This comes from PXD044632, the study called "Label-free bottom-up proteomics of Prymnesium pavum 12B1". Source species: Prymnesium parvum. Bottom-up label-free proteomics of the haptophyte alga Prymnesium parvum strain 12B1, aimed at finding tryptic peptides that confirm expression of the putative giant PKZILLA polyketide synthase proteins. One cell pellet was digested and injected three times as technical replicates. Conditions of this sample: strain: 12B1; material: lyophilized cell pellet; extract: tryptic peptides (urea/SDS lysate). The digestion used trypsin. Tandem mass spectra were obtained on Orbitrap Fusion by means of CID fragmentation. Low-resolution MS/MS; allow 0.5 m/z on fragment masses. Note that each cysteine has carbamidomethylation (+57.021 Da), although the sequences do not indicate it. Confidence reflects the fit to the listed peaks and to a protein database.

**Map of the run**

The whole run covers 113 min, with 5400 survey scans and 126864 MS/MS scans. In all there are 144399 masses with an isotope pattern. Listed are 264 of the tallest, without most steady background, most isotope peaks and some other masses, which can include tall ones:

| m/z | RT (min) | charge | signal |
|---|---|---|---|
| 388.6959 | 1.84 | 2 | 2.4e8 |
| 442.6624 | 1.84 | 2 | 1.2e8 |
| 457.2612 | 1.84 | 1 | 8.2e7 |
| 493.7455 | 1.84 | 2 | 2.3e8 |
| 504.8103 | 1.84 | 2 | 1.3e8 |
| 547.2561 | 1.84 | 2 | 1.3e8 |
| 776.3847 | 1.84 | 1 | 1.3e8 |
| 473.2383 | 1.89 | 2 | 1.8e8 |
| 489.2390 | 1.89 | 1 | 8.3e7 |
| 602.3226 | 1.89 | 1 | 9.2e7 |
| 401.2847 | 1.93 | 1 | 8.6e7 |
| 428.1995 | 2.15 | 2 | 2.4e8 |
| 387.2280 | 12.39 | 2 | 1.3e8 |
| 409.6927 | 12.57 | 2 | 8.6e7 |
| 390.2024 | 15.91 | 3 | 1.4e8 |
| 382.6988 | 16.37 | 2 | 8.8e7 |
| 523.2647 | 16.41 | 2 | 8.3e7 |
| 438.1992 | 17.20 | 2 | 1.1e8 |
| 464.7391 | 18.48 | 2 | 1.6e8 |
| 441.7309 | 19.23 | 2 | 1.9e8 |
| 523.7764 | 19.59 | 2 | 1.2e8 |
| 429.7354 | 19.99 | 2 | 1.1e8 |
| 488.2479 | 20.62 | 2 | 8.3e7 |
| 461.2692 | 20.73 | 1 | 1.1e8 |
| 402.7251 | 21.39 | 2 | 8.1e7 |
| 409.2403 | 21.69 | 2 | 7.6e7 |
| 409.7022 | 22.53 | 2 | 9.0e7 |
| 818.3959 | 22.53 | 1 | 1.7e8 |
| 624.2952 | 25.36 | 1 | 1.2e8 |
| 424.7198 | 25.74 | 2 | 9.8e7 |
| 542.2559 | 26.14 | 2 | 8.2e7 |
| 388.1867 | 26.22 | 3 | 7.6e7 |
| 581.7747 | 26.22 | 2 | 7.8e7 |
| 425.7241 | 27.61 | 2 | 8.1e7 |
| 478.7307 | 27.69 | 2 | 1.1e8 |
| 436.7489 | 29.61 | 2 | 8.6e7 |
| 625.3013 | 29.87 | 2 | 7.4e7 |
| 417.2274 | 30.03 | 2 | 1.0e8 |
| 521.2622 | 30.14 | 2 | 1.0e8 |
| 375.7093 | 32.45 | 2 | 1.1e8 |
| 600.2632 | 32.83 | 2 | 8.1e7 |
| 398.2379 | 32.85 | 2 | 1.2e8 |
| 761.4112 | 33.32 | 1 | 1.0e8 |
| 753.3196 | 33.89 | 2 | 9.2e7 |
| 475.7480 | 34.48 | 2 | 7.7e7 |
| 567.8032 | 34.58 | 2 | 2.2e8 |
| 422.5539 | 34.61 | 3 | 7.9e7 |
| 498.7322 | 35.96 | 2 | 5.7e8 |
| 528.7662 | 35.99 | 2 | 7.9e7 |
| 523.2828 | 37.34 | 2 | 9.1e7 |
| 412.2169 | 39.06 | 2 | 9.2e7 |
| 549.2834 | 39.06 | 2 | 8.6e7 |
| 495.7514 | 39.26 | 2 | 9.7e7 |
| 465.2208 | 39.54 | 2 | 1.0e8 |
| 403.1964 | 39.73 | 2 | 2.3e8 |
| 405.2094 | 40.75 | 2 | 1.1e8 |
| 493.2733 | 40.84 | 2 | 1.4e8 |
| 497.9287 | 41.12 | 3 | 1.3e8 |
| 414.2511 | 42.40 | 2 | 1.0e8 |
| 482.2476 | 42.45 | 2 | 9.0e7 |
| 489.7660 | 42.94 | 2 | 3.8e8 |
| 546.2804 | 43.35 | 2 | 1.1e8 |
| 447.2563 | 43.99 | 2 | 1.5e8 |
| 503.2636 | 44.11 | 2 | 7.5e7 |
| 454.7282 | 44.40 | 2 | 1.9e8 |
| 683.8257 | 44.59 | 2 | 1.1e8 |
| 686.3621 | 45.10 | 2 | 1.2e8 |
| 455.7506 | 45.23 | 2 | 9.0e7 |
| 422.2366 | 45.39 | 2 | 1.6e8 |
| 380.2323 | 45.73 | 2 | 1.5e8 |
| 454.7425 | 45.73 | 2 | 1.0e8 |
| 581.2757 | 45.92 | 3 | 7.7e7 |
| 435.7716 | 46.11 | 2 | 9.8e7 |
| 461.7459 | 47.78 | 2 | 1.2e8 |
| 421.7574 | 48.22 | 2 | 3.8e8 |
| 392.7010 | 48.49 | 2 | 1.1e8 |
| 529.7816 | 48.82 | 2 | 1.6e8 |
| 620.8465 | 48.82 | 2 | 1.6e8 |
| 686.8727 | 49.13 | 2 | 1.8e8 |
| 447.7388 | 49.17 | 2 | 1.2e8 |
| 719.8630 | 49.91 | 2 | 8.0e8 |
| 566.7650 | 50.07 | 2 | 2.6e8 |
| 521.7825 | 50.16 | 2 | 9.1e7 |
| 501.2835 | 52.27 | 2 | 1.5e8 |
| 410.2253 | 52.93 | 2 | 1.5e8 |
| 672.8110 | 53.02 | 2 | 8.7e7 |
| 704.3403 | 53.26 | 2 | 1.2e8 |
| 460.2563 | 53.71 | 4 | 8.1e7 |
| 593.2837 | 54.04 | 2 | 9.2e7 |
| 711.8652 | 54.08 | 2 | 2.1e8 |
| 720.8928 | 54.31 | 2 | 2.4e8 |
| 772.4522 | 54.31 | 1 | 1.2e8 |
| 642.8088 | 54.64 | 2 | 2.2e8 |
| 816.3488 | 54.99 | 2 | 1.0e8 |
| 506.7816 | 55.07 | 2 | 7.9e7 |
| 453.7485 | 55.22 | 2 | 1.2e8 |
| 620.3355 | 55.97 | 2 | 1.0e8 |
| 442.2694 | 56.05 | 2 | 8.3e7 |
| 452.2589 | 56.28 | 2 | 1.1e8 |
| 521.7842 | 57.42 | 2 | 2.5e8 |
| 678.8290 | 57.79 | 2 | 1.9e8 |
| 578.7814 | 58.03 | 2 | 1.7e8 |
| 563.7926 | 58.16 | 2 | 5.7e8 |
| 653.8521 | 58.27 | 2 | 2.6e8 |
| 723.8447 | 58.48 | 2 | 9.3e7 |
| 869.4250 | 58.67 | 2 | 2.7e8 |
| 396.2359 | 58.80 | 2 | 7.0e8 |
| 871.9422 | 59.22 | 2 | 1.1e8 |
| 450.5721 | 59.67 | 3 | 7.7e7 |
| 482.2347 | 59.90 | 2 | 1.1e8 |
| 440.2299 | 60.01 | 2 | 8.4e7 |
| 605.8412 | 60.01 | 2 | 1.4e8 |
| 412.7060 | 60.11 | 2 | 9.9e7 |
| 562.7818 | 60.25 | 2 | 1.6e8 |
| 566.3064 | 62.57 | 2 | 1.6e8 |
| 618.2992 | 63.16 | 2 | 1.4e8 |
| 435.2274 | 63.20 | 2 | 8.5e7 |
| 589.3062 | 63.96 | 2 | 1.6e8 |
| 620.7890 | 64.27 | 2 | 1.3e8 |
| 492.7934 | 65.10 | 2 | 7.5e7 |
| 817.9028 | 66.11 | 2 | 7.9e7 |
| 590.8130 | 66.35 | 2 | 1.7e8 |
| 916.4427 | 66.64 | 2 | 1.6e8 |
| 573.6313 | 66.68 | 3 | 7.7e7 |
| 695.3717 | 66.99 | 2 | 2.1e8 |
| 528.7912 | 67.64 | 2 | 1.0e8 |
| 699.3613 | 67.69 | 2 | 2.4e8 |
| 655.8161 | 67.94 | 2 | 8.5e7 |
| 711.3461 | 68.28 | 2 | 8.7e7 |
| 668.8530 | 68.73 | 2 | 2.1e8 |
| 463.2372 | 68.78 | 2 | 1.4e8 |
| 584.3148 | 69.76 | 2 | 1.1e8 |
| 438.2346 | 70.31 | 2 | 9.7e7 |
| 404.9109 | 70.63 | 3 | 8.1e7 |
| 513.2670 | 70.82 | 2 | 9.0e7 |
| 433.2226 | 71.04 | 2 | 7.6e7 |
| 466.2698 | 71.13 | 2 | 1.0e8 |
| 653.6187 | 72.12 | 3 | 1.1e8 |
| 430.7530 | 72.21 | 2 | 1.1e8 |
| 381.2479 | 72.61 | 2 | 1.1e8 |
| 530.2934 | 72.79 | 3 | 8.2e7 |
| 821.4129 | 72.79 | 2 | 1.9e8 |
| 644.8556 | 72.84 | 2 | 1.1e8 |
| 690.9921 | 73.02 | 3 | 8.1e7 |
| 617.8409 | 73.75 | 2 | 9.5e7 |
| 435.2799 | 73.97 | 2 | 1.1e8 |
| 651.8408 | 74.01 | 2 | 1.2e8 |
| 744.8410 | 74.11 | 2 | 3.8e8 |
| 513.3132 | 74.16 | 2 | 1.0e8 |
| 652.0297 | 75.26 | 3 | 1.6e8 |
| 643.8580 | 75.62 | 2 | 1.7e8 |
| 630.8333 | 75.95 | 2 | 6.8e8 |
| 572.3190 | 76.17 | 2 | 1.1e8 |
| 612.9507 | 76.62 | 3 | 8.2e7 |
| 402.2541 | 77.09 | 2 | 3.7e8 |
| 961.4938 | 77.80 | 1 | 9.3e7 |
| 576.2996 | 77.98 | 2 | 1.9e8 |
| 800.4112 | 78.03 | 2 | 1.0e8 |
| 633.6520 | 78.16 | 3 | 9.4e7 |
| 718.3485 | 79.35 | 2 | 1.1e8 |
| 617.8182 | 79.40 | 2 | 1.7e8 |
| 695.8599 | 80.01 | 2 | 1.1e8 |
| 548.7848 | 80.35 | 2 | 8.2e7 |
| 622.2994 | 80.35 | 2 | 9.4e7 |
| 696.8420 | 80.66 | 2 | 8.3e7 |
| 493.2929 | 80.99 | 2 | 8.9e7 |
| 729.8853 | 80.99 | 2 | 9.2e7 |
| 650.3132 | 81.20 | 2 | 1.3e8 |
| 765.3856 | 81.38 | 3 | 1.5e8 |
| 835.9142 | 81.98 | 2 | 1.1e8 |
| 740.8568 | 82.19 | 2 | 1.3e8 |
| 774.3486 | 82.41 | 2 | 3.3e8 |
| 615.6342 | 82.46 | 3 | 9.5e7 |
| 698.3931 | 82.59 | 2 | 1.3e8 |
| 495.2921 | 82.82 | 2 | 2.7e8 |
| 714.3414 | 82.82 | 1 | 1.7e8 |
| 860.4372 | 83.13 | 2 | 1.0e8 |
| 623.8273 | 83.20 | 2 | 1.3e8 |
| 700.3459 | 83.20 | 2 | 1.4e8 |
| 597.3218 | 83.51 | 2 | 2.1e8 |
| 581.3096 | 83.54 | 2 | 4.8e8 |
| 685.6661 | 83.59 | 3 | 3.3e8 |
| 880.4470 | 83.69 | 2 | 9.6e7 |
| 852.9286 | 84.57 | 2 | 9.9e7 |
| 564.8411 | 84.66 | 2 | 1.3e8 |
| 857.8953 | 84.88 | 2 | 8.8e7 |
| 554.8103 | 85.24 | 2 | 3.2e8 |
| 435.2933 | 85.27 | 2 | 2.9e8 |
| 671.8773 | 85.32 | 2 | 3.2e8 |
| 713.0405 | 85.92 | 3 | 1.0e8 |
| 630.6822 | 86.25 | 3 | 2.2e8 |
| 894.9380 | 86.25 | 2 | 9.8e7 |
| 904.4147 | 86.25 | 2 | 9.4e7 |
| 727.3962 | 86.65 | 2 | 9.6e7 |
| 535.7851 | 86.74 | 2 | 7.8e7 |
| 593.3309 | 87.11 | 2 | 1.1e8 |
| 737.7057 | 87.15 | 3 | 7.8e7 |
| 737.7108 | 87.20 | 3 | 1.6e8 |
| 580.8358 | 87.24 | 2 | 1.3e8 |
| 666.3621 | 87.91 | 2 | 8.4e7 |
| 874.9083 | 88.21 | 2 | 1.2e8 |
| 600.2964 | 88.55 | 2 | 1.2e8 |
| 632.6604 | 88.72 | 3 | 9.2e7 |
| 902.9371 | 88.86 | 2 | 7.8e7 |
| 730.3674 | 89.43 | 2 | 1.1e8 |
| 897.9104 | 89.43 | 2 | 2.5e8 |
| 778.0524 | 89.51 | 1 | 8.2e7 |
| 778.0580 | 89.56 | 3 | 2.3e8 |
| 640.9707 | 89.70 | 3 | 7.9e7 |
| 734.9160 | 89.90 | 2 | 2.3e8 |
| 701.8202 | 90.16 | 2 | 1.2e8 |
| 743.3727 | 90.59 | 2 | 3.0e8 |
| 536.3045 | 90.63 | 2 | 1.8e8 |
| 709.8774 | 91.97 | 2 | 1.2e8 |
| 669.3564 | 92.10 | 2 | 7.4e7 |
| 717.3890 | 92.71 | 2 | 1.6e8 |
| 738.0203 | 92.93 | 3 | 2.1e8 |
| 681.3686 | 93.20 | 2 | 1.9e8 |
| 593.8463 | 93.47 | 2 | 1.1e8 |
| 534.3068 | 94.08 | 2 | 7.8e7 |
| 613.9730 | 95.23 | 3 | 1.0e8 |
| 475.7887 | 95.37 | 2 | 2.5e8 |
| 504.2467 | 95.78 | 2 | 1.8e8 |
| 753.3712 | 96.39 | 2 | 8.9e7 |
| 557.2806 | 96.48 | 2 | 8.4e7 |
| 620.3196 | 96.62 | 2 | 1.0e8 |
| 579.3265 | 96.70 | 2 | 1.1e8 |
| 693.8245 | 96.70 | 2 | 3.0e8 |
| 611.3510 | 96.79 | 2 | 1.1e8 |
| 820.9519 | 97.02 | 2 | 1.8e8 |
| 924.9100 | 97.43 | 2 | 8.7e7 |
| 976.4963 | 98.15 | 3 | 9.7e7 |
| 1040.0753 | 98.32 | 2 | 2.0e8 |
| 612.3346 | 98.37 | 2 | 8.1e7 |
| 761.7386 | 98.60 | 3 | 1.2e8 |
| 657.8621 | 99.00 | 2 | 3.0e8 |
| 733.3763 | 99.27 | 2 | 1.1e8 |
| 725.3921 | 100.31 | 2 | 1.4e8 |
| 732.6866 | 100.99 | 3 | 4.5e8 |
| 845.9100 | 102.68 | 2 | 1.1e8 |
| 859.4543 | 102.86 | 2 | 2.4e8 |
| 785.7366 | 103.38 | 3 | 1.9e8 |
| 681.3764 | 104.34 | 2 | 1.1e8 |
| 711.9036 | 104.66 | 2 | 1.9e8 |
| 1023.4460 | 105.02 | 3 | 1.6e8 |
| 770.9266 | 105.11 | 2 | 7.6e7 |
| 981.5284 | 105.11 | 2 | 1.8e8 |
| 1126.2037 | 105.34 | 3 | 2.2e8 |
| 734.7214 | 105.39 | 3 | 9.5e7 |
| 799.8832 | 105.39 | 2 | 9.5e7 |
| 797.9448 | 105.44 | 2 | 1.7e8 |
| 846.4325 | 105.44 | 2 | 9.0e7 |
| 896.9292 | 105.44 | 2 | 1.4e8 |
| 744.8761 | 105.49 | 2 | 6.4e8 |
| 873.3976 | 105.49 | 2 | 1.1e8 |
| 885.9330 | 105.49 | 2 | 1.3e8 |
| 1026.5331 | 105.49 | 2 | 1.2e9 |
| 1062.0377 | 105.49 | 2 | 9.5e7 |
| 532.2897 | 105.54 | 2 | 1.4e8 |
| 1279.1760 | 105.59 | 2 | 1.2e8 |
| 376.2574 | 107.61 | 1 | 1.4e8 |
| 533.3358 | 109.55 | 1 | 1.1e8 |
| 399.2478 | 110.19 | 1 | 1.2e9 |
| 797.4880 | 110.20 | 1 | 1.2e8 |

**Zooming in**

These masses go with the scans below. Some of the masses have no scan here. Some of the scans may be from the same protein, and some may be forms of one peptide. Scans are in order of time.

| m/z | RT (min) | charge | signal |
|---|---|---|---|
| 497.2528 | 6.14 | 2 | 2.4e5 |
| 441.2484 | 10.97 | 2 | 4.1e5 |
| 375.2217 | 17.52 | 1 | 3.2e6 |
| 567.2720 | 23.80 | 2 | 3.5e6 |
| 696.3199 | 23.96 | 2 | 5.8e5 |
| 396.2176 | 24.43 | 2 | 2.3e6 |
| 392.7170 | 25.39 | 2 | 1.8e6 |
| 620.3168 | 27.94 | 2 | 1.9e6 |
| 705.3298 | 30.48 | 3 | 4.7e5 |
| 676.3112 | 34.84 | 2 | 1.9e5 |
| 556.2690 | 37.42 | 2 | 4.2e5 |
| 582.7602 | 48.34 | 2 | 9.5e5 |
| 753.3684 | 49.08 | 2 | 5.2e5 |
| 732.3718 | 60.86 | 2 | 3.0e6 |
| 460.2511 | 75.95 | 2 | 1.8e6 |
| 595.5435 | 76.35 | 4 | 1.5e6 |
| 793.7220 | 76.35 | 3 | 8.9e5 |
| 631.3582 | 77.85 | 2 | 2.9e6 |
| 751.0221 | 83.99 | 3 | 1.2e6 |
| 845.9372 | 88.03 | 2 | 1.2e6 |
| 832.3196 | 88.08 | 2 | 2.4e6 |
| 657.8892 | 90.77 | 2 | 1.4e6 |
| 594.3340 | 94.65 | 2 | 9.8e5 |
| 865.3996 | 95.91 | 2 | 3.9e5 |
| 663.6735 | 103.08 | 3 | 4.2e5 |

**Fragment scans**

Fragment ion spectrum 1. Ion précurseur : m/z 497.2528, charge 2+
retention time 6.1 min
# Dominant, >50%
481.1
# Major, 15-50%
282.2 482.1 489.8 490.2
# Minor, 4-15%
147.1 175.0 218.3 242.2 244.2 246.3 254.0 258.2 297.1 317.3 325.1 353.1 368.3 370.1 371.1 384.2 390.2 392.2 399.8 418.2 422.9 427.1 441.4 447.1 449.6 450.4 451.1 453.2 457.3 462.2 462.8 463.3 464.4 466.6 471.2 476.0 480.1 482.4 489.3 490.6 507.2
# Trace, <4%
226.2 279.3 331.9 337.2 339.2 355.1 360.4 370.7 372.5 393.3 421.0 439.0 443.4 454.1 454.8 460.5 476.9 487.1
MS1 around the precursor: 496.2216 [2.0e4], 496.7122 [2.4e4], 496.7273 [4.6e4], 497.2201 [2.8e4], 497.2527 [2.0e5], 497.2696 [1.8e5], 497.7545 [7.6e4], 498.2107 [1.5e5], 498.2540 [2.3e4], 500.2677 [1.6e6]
Peak assignments: none made
Proposed peptide: unidentified

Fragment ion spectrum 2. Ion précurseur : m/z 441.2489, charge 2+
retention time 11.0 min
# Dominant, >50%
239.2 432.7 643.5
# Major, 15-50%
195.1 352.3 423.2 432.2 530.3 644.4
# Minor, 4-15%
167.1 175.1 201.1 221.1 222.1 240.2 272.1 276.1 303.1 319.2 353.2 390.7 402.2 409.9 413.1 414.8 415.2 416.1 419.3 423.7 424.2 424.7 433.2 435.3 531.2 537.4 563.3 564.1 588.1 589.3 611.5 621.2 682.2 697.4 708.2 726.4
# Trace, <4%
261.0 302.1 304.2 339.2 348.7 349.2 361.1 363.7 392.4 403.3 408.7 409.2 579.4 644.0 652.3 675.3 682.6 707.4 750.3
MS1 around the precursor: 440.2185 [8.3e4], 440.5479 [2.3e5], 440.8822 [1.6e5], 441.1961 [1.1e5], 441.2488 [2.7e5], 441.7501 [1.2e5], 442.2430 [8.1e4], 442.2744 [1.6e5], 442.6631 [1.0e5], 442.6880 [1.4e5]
Peak assignments: 175.1 is y1, 303.1 is y2, 402.2 is y3, 530.3 is y4, 643.5 is y5, 390.7 is y6²⁺, 239.2 is b2, 352.3 is b3, 579.4 is b5, 707.4 is b6, 221.1 is b2-H2O, 222.1 is b2-NH3, 432.7 is parent-H2O²⁺, 353.2 is b3 M+1, 531.2 is y4 M+1
Proposed peptide: THLQVQR - high

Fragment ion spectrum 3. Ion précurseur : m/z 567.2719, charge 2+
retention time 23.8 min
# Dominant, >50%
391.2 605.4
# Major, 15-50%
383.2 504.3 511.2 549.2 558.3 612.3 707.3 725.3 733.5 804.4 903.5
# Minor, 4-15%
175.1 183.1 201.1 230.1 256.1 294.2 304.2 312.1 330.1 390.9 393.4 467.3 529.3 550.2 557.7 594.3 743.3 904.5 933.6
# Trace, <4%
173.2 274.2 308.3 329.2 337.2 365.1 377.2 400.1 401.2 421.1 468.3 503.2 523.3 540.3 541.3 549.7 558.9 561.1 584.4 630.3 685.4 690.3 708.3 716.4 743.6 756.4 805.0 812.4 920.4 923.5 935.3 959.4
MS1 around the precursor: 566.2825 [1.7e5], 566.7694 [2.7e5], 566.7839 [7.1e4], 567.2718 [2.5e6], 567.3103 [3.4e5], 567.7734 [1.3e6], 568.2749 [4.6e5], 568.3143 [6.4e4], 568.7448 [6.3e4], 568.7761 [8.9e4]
Peak assignments: 175.1 is y1, 304.2 is y2, 391.2 is y3, 504.3 is y4, 605.4 is y5, 733.5 is y6, 804.4 is y7, 933.6 is y8, 467.3 is y8²⁺, 201.1 is b2, 330.1 is b3, 401.2 is b4, 529.3 is b5, 630.3 is b6, 743.3 is b7, 959.4 is b9, 183.1 is b2-H2O, 312.1 is b3-H2O, 383.2 is b4-H2O, 511.2 is b5-H2O, 612.3 is b6-H2O, 725.3 is b7-H2O, 812.4 is b8-H2O, 173.2 is a2, 558.3 is parent-H2O²⁺
Proposed peptide: EAEAQTISER - high

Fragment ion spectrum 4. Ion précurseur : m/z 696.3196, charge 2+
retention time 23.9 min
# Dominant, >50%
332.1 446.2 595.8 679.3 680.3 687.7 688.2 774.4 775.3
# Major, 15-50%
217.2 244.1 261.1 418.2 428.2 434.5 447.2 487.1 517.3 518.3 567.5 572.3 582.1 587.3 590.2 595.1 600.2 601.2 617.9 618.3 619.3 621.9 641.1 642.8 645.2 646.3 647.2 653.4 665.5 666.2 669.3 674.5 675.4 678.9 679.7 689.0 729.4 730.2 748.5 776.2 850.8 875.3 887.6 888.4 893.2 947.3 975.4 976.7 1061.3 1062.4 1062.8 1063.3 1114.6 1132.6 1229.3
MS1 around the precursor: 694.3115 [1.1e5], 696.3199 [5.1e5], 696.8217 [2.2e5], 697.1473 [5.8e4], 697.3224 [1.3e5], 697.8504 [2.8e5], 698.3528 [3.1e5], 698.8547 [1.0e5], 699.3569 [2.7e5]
Peak assignments: 261.1 is y2, 332.1 is y3, 446.2 is y4, 517.3 is y5, 645.2 is y6, 774.4 is y7, 887.6 is y8, 1061.3 is y10, 595.8 is y11²⁺, 418.2 is b4, 618.3 is b6, 875.3 is b8, 244.1 is y2-NH3, 428.2 is y4-H2O, 487.1 is b5-H2O, 600.2 is b6-H2O, 601.2 is b6-NH3, 729.4 is b7-H2O, 730.2 is b7-NH3, 688.2 is parent-NH3²⁺
Proposed peptide: SDQSSLEQANANK - high

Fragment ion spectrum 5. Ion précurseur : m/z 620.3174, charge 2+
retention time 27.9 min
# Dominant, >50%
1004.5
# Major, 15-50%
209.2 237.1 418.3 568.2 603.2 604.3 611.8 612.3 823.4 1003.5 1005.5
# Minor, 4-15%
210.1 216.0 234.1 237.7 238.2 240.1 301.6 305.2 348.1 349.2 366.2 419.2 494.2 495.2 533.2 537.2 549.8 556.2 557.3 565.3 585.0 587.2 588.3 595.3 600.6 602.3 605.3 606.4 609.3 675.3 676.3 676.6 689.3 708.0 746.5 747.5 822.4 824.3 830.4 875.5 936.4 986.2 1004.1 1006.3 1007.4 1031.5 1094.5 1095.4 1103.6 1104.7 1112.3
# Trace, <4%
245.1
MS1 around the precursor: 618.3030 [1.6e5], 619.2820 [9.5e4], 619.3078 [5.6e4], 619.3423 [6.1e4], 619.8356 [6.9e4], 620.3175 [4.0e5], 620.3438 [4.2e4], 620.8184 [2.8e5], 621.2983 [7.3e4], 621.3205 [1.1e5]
Peak assignments: 234.1 is y2, 305.2 is y3, 418.3 is y4, 533.2 is y5, 675.3 is y7, 746.5 is y8, 1003.5 is y10, 237.1 is b2, 366.2 is b3, 494.2 is b4, 565.3 is b5, 822.4 is b8, 216.0 is y2-H2O, 348.1 is b3-H2O, 689.3 is b7-H2O, 209.2 is a2, 537.2 is a5
Proposed peptide: HVEQAAADLASK - high

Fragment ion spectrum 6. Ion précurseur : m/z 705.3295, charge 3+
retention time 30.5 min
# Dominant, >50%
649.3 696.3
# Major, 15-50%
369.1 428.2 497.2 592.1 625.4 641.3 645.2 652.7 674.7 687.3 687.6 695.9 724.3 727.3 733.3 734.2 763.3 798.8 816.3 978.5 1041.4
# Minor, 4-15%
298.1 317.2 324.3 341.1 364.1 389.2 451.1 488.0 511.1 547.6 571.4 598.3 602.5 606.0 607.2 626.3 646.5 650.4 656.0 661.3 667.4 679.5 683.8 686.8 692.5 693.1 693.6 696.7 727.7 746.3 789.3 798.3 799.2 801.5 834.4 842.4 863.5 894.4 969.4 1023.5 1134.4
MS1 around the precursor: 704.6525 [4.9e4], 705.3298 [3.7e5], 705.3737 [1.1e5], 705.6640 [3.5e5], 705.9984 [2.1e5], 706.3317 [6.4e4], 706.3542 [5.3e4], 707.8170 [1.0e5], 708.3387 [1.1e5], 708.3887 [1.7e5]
Peak assignments: 592.1 is y6, 649.3 is y7, 816.3 is y18²⁺, 894.4 is y19²⁺, 978.5 is y21²⁺, 679.5 is b7, 598.3 is b12²⁺, 683.8 is b15²⁺, 661.3 is b7-H2O, 733.3 is b16²⁺ or b8-NH3, 650.4 is y7 M+1
Proposed peptide: GTPARPVATNDDGGGVGGSDGTR - fairly high

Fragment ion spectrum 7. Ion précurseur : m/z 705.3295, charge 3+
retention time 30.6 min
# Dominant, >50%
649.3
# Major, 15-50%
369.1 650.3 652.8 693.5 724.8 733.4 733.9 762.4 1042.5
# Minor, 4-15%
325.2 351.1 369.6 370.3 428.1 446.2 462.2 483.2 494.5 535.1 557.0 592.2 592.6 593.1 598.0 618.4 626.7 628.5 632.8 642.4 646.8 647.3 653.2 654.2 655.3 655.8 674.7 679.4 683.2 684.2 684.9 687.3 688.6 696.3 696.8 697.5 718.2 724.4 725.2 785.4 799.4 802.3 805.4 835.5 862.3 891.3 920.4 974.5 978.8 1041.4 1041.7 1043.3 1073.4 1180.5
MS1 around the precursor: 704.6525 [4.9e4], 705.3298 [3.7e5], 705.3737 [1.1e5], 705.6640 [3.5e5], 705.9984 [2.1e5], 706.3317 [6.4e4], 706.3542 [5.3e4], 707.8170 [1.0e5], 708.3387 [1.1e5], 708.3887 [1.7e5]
The same precursor as scan 6 and at about the same time. Shared peaks include that scan's b7, b15²⁺, y6, y7 and y21²⁺.
Peak assignments: 592.2 is y6, 649.3 is y7, 325.2 is y7²⁺, 805.4 is y9, 862.3 is y10, 978.8 is y21²⁺, 652.8 is y21³⁺, 679.4 is b7, 655.3 is b14²⁺, 684.2 is b15²⁺, 762.4 is b17²⁺, 724.4 is b16-H2O²⁺, 733.4 is b16²⁺ or b8-NH3, 650.3 is y7 M+1
Proposed peptide: GTPARPVATNDDGGGVGGSDGTR - high

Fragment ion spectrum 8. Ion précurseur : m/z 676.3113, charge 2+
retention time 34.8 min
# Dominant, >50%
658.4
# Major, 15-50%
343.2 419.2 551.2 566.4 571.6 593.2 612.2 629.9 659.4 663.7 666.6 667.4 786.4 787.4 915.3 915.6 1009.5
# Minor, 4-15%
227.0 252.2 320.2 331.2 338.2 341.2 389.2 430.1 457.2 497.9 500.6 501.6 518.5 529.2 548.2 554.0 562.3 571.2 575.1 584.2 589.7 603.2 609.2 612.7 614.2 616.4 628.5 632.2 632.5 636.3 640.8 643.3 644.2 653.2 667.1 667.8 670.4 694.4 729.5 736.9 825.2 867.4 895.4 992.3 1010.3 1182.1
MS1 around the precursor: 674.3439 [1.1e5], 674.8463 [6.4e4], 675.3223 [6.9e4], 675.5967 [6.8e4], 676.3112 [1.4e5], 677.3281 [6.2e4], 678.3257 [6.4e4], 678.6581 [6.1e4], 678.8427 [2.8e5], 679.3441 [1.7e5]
Peak assignments: 343.2 is y3, 457.2 is y4, 571.6 is y5, 658.4 is y6, 729.5 is y7, 786.4 is y8, 915.3 is y9, 338.2 is b3, 566.4 is b5, 694.4 is b7, 895.4 is b9, 1009.5 is b10, 320.2 is b3-H2O, 419.2 is b4-H2O, 548.2 is b5-H2O, 992.3 is b10-NH3, 659.4 is y6 M+1, 787.4 is y8 M+1, 1010.3 is b10 M+1
Proposed peptide: SYSVEGASNNPAR - high

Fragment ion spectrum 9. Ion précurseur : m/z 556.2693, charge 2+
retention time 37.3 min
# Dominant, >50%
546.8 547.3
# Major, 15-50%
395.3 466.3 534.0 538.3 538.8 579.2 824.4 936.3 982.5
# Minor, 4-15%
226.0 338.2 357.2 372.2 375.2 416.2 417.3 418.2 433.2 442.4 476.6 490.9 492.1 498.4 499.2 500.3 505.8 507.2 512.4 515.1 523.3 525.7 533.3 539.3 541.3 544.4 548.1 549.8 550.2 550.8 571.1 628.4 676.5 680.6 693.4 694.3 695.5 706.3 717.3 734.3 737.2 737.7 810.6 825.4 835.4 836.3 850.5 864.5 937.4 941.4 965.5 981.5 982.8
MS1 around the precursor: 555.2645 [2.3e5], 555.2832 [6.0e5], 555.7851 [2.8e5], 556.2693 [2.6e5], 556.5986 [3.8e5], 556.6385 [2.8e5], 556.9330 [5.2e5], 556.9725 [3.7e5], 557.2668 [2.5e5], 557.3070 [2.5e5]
Peak assignments: 338.2 is y2, 395.3 is y3, 466.3 is y4, 824.4 is y8, 505.8 is y10²⁺, 375.2 is b4, 533.3 is b6, 717.3 is b8, 357.2 is b4-H2O, 628.4 is b7-H2O, 547.3 is parent-H2O²⁺, 825.4 is y8 M+1
Proposed peptide: TGESGTIAGYR - high

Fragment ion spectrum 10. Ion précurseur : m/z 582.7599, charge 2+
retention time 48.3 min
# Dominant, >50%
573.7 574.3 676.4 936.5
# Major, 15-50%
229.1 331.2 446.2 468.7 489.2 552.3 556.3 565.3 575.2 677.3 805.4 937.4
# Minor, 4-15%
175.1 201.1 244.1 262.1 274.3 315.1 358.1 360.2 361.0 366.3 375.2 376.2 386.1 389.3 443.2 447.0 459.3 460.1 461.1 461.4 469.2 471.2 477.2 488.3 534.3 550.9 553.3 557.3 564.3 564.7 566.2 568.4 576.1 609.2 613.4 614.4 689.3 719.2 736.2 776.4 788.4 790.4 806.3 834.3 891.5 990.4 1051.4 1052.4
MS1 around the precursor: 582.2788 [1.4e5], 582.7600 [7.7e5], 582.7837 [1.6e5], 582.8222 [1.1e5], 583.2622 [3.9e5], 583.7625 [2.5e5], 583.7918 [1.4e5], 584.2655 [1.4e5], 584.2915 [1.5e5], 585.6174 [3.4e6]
Peak assignments: 175.1 is y1, 331.2 is y3, 446.2 is y4, 676.4 is y6, 805.4 is y7, 936.5 is y8, 468.7 is y8²⁺, 1051.4 is y9, 229.1 is b2, 360.2 is b3, 489.2 is b4, 719.2 is b6, 834.3 is b7, 891.5 is b8, 990.4 is b9, 788.4 is y7-NH3, 471.2 is b4-H2O, 201.1 is a2, 573.7 is parent-H2O²⁺, 447.0 is y4 M+1, 677.3 is y6 M+1, 806.3 is y7 M+1, 937.4 is y8 M+1, 1052.4 is y9 M+1
Proposed peptide: LDMETEDGVR - high

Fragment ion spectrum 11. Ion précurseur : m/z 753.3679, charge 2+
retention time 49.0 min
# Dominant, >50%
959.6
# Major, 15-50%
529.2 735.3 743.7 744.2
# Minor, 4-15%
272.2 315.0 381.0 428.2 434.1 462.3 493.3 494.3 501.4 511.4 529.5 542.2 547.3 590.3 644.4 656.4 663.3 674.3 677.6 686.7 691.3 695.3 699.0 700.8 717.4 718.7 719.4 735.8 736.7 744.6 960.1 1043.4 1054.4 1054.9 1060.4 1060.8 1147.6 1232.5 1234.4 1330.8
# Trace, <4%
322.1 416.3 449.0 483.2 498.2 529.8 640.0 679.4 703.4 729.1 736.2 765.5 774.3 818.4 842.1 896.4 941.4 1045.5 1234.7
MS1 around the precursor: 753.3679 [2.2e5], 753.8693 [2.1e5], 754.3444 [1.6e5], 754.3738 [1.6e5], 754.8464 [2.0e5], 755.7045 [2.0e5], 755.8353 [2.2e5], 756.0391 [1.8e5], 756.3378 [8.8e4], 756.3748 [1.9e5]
Peak assignments: 434.1 is y3, 590.3 is y5, 959.6 is y9, 1060.4 is y10, 1147.6 is y11, 1234.7 is y12, 272.2 is b3, 547.3 is b6, 644.4 is b7, 1232.5 is b13, 416.3 is y3-H2O, 941.4 is y9-H2O, 428.2 is b5-H2O, 529.2 is b6-H2O, 744.2 is parent-H2O²⁺
Proposed peptide: SALSSTPANSGVCVR - high

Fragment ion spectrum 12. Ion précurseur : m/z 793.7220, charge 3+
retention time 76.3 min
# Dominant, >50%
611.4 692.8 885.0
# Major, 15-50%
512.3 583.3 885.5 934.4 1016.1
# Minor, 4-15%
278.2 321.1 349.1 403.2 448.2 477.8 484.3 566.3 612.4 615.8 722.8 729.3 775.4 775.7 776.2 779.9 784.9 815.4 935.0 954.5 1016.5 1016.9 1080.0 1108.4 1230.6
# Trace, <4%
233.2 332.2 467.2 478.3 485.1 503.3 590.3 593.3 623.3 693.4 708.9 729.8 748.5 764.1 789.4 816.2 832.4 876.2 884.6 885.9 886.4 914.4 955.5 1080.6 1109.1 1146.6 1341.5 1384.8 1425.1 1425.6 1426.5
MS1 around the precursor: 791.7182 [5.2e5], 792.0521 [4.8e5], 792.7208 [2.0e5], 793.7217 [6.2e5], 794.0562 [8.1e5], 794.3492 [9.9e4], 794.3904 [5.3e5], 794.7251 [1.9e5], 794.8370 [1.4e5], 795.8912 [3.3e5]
Peak assignments: 729.3 is y6, 954.5 is y8, 477.8 is y8²⁺, 779.9 is y13²⁺, 885.0 is y15²⁺, 934.4 is y16²⁺, 1016.1 is y17²⁺, 1080.0 is y19²⁺, 278.2 is b3, 349.1 is b4, 512.3 is b5, 611.4 is b6, 1425.6 is b13, 593.3 is b6-H2O, 484.3 is a5, 583.3 is a6, 612.4 is b6 M+1, 955.5 is y8 M+1
Proposed peptide: YGGAYVPIDLCTDPKPDVDRK - high

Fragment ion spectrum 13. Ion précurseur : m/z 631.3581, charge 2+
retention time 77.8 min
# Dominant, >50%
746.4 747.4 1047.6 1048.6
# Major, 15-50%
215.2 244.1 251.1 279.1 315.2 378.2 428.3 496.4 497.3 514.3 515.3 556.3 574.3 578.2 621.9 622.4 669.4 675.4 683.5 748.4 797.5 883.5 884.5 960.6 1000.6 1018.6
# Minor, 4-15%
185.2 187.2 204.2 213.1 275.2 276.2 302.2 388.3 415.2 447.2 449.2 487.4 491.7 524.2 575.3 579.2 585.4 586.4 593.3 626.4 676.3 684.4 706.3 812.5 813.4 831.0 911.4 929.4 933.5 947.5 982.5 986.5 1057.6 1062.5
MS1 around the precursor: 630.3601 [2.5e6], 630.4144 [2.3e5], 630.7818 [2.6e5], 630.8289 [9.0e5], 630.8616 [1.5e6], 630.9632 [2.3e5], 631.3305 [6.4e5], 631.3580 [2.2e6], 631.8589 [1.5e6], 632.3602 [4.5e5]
Peak assignments: 244.1 is y2, 315.2 is y3, 428.3 is y4, 556.3 is y5, 669.4 is y6, 797.5 is y7, 960.6 is y8, 1047.6 is y9, 215.2 is b2, 302.2 is b3, 593.3 is b5, 706.3 is b6, 947.5 is b8, 1018.6 is b9, 447.2 is b4-H2O, 929.4 is b8-H2O, 1000.6 is b9-H2O, 187.2 is a2, 622.4 is parent-H2O²⁺, 1048.6 is y9 M+1
Proposed peptide: TLSYQLQLAPK - high

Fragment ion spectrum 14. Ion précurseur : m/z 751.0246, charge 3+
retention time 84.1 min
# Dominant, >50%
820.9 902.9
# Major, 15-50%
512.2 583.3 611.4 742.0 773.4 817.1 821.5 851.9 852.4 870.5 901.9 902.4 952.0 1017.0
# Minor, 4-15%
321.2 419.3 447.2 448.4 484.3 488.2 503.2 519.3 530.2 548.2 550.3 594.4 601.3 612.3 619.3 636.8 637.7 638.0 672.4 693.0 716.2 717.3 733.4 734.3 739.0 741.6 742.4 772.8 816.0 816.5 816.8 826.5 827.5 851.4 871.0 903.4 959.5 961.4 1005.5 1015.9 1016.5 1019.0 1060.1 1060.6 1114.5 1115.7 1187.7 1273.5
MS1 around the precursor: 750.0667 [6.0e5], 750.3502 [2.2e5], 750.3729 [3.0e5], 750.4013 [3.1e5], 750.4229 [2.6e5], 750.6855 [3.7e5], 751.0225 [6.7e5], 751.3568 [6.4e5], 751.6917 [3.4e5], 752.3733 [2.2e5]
Against scan 12, this peptide measures about 128.09 Da lighter. The peaks in common include that scan's b5 and b6. Moved by the same mass, divided by the ion's charge: scan 12's y6 to 601.3 (y5 here), y8 to 826.5 (y7 here), y13²⁺ to 716.2 (y12²⁺ here), y15²⁺ to 820.9 (y14²⁺ here), y16²⁺ to 870.5 (y15²⁺ here).
Peak assignments: 601.3 is y5, 826.5 is y7, 716.2 is y12²⁺, 772.8 is y13²⁺, 820.9 is y14²⁺, 870.5 is y15²⁺, 952.0 is y16²⁺, 1016.5 is y18²⁺, 512.2 is b5, 611.4 is b6, 821.5 is b8, 817.1 is b15-H2O²⁺, 321.2 is a4, 484.3 is a5, 583.3 is y5-H2O or a6, 612.3 is b6 M+1
Proposed peptide: YGGAYVPIDLCTDPKPDVDR - fairly high

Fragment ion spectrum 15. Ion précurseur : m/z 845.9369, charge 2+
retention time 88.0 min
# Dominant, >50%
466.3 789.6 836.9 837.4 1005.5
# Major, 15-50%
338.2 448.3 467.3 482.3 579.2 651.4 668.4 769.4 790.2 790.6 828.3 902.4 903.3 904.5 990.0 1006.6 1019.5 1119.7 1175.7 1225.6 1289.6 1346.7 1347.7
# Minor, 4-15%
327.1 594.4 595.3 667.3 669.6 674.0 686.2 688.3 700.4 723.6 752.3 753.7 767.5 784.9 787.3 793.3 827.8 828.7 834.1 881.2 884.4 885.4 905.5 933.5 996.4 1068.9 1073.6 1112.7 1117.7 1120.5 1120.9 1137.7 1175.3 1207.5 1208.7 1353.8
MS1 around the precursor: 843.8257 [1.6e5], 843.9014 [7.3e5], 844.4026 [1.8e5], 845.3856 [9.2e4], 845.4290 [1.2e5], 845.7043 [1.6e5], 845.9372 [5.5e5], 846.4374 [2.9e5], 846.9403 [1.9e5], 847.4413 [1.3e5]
Peak assignments: 338.2 is y2, 466.3 is y3, 789.6 is y6, 904.5 is y7, 1005.5 is y8, 1175.7 is y10, 1289.6 is y11, 1346.7 is y12, 674.0 is y12²⁺, 723.6 is y13²⁺, 686.2 is b8, 787.3 is b9, 902.4 is b10, 1112.7 is b12, 1225.6 is b13, 1353.8 is b14, 448.3 is y3-H2O, 327.1 is b4-H2O, 668.4 is b8-H2O, 769.4 is b9-H2O, 884.4 is b10-H2O, 1207.5 is b13-H2O, 836.9 is parent-H2O²⁺, 467.3 is y3 M+1, 669.6 is b8-H2O M+1, 903.3 is b10 M+1, 905.5 is y7 M+1, 1006.6 is y8 M+1, 1208.7 is b13-H2O M+1, 1347.7 is y12 M+1
Proposed peptide: GTSVGNGLTDPLIQYR - high

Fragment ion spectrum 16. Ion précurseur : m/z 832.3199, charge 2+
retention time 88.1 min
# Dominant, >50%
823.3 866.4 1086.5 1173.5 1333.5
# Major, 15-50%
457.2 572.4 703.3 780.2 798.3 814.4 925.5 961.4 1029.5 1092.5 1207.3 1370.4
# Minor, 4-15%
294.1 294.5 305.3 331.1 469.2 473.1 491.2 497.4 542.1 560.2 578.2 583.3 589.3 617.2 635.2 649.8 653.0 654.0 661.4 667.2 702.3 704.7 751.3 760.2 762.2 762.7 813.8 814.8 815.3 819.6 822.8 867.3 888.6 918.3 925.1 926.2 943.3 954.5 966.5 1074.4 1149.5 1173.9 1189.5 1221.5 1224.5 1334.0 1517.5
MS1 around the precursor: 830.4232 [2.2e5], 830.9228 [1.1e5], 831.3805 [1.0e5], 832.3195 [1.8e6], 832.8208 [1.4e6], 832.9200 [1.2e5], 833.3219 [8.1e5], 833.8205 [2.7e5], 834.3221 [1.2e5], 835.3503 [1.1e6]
Peak assignments: 294.1 is y2, 457.2 is y3, 572.4 is y4, 703.3 is y5, 866.4 is y6, 1029.5 is y7, 1086.5 is y8, 1173.5 is y9, 1333.5 is y10, 667.2 is y10²⁺, 760.2 is y12²⁺, 331.1 is b4, 491.2 is b5, 578.2 is b6, 635.2 is b7, 798.3 is b8, 961.4 is b9, 1092.5 is b10, 1207.3 is b11, 1370.4 is b12, 1517.5 is b13, 751.3 is y12-H2O²⁺, 473.1 is b5-H2O, 560.2 is b6-H2O, 617.2 is b7-H2O, 780.2 is b8-H2O, 943.3 is b9-H2O, 1074.4 is b10-H2O, 1189.5 is b11-H2O, 823.3 is parent-H2O²⁺, 867.3 is y6 M+1
Proposed peptide: GSGECSGYYMDYFK - high

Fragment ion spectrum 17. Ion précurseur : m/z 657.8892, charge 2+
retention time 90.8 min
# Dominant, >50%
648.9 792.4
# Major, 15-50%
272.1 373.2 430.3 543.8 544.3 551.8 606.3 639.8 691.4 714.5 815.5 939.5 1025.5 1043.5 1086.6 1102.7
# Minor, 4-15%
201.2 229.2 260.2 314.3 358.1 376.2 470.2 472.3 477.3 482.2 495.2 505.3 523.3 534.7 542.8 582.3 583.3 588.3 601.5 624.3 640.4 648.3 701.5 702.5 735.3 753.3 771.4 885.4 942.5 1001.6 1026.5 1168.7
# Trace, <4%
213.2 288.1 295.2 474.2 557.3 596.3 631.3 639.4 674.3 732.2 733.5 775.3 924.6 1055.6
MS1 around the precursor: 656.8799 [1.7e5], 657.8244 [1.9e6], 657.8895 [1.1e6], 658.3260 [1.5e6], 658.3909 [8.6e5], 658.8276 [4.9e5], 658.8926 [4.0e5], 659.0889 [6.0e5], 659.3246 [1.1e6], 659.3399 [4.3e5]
Peak assignments: 260.2 is y2, 373.2 is y3, 714.5 is y7, 815.5 is y8, 1001.6 is y9, 1102.7 is y10, 551.8 is y10²⁺, 213.2 is b2, 314.3 is b3, 601.5 is b5, 942.5 is b9, 1055.6 is b10, 1168.7 is b11, 542.8 is y10-H2O²⁺, 482.2 is b4-H2O, 583.3 is b5-H2O, 924.6 is b9-H2O, 648.9 is parent-H2O²⁺
Proposed peptide: VLTWTGNAVIIK - high

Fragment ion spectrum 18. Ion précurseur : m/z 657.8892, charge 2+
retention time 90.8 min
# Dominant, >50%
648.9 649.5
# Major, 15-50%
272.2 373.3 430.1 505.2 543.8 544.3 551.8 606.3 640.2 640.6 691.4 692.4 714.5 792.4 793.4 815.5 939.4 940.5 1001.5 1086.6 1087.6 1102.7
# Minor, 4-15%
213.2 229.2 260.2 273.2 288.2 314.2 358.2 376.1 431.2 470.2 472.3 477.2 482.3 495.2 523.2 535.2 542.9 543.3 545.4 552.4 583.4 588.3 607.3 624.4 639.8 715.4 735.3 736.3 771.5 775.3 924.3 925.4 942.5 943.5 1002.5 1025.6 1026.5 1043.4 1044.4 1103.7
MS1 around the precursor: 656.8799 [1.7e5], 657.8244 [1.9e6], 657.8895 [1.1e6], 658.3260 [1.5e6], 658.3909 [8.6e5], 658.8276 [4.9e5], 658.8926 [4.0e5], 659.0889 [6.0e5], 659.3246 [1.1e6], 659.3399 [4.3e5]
The same precursor as scan 17 and at about the same time. Recurring here: scan 17's b9, y2, y3, y7, y8, y9, y10 and y10²⁺.
Peak assignments: 260.2 is y2, 373.3 is y3, 543.3 is y5, 714.5 is y7, 815.5 is y8, 1001.5 is y9, 1102.7 is y10, 551.8 is y10²⁺, 213.2 is b2, 314.2 is b3, 942.5 is b9, 482.3 is b4-H2O, 583.4 is b5-H2O, 472.3 is y4 or a4, 648.9 is parent-H2O²⁺, 715.4 is y7 M+1, 943.5 is b9 M+1, 1002.5 is y9 M+1, 1103.7 is y10 M+1
Proposed peptide: VLTWTGNAVIIK - high

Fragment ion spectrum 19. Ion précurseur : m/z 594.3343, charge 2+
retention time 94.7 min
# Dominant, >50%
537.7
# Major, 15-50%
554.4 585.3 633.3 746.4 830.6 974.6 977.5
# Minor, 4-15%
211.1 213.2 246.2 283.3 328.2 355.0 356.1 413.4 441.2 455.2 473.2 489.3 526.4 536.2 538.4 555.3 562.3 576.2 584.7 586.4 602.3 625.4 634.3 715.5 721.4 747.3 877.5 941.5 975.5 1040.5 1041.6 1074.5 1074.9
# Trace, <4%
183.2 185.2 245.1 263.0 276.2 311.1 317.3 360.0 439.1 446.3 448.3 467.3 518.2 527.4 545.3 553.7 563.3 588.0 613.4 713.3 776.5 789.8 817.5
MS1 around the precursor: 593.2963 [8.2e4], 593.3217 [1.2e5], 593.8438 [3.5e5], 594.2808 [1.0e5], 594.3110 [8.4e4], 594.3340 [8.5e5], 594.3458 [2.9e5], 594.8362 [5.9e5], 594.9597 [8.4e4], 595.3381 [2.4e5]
Peak assignments: 276.2 is y2, 489.3 is y4, 602.3 is y5, 715.5 is y6, 830.6 is y7, 977.5 is y8, 1074.5 is y9, 537.7 is y9²⁺, 211.1 is b2, 473.2 is b4, 1041.6 is b9, 455.2 is b4-H2O, 183.2 is a2
Proposed peptide: IPFDIINVEK - high

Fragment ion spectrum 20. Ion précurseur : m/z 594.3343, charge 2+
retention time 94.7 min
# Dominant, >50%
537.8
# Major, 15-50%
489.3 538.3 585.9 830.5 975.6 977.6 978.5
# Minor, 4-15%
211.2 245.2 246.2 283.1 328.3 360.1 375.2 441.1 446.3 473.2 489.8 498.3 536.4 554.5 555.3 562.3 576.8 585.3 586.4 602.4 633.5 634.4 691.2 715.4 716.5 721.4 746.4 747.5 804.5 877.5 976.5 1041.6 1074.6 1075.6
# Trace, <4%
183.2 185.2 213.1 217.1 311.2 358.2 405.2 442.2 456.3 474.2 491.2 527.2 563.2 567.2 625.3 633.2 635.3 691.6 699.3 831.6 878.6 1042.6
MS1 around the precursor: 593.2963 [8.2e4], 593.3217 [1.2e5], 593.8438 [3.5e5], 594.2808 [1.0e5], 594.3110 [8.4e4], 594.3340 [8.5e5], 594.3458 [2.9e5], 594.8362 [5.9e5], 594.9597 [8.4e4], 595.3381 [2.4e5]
The same precursor as scan 19 and at about the same time. Shared peaks include that scan's b9, y4, y5, y6, y7, y8, y9 and y9²⁺.
Peak assignments: 375.2 is y3, 489.3 is y4, 602.4 is y5, 715.4 is y6, 830.5 is y7, 977.6 is y8, 1074.6 is y9, 537.8 is y9²⁺, 211.2 is b2, 473.2 is b4, 1041.6 is b9, 183.2 is a2, 474.2 is b4 M+1, 716.5 is y6 M+1, 831.6 is y7 M+1, 978.5 is y8 M+1, 1042.6 is b9 M+1, 1075.6 is y9 M+1
Proposed peptide: IPFDIINVEK - high

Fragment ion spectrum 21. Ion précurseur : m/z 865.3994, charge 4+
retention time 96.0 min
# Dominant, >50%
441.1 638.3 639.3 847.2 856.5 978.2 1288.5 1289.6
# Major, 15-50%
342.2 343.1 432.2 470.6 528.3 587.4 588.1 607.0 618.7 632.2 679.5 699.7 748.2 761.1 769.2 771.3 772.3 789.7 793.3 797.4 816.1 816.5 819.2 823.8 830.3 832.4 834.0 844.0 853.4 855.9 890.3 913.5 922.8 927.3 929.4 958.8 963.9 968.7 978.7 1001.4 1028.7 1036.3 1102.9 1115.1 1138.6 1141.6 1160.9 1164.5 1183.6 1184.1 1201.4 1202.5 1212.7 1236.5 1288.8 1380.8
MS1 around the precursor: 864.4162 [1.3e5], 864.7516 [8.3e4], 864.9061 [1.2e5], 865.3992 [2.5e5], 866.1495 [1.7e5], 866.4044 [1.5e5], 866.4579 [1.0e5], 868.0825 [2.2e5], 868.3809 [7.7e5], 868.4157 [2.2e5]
Peak assignments: none made
Proposed peptide: no peptide assigned

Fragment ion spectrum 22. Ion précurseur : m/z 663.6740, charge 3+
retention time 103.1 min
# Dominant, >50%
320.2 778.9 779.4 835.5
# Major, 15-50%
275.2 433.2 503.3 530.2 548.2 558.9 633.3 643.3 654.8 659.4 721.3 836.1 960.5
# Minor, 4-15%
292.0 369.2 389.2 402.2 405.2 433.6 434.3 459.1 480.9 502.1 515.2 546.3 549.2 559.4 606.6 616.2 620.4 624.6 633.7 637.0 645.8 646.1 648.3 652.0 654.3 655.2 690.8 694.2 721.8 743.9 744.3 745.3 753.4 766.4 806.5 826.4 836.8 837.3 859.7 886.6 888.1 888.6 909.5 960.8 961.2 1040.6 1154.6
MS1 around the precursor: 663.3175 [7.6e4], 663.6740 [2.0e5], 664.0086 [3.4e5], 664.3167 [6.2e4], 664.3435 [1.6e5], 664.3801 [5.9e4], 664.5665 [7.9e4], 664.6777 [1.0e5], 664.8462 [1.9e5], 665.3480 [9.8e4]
Peak assignments: 402.2 is y3, 503.3 is y4, 659.4 is y6, 806.5 is y7, 960.5 is y9, 480.9 is y9²⁺, 558.9 is y10²⁺, 616.2 is y11²⁺, 721.3 is y13²⁺, 778.9 is y14²⁺, 835.5 is y15²⁺, 606.6 is y16³⁺, 320.2 is b3, 433.2 is b4, 548.2 is b5, 515.2 is b9²⁺, 743.9 is b14²⁺, 530.2 is b5-H2O, 643.3 is b6-H2O, 549.2 is b5 M+1
Proposed peptide: DGFIDLPDRPGFGVTLNR - high

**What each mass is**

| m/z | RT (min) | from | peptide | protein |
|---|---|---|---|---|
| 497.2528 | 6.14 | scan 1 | unlabelled | - |
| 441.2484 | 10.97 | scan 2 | THLQVQR | Nuclear pore complex protein (A0AB34IFZ5) |
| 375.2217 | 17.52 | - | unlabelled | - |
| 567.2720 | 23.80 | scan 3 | EAEAQTISER | Uncharacterized protein (A0AB34IS24) |
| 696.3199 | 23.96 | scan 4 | SDQSSLEQANANK | Mandelate racemase/muconate lactonizing enzyme C-terminal domain-containing protein (A0AB34IHY1) |
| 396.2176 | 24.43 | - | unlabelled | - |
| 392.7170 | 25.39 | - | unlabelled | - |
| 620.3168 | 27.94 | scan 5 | HVEQAAADLASK | Uncharacterized protein (A0AB34IS24) |
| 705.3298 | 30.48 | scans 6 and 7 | GTPARPVATNDDGGGVGGSDGTR | Uncharacterized protein (A0AB34IFK8) |
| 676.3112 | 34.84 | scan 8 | SYSVEGASNNPAR | Kinesin motor domain-containing protein (A0AB34JX19) |
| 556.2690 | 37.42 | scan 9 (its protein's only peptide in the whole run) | TGESGTIAGYR | G-protein coupled receptors family 3 profile domain-containing protein (A0AB34IG49) (rests on one peptide) |
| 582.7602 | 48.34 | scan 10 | LDMETEDGVR | 50S ribosomal protein L25 (A0AB34JK13) |
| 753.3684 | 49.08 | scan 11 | SALSSTPANSGVCVR | Nuclear pore complex protein (A0AB34IFZ5) |
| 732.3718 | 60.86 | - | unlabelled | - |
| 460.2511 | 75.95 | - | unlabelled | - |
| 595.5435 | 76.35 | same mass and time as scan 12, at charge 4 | YGGAYVPIDLCTDPKPDVDRK | Ubiquinol-cytochrome C reductase hinge domain-containing protein (A0AB34JTB6) |
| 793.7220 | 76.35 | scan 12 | YGGAYVPIDLCTDPKPDVDRK | Ubiquinol-cytochrome C reductase hinge domain-containing protein (A0AB34JTB6) |
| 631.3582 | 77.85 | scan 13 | TLSYQLQLAPK | Uncharacterized protein (A0AB34IS24) |
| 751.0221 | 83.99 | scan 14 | YGGAYVPIDLCTDPKPDVDR | Ubiquinol-cytochrome C reductase hinge domain-containing protein (A0AB34JTB6) |
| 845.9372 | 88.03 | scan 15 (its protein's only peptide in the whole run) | GTSVGNGLTDPLIQYR | Carboxypeptidase (A0AB34IKD8) (rests on one peptide) |
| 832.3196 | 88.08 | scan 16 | GSGECSGYYMDYFK | Ubiquinol-cytochrome C reductase hinge domain-containing protein (A0AB34JTB6) |
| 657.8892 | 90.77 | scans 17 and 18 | VLTWTGNAVIIK | Uncharacterized protein (A0AB34IS24) |
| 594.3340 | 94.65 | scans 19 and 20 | IPFDIINVEK | 50S ribosomal protein L25 (A0AB34JK13) |
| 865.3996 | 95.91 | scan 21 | unlabelled | - |
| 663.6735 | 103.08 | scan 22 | DGFIDLPDRPGFGVTLNR | Mandelate racemase/muconate lactonizing enzyme C-terminal domain-containing protein (A0AB34IHY1) |

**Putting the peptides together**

- Scans 2 and 11: 2 peptides of Nuclear pore complex protein (AB1Y20_014351, A0AB34IFZ5). These scans cover residues 167-181 and 798-804 of its 1069 residues.
- Scans 3, 5, 13, 17 and 18: 4 peptides of Uncharacterized protein (AB1Y20_010673, A0AB34IS24). These scans cover residues 18-29, 111-121, 177-186 and 204-215 of its 390 residues.
- Scans 4 and 22: 2 peptides of Mandelate racemase/muconate lactonizing enzyme C-terminal domain-containing protein (AB1Y20_013985, A0AB34IHY1). These scans cover residues 383-400 and 410-422 of its 434 residues.
- Scans 10, 19 and 20: 2 peptides of 50S ribosomal protein L25 (AB1Y20_022611, A0AB34JK13). These scans cover residues 96-105 and 149-158 of its 249 residues.
- Scans 12, 14 and 16: 3 peptides of Ubiquinol-cytochrome C reductase hinge domain-containing protein (AB1Y20_020335, A0AB34JTB6). These scans cover residues 6-26 and 49-62 of its 77 residues.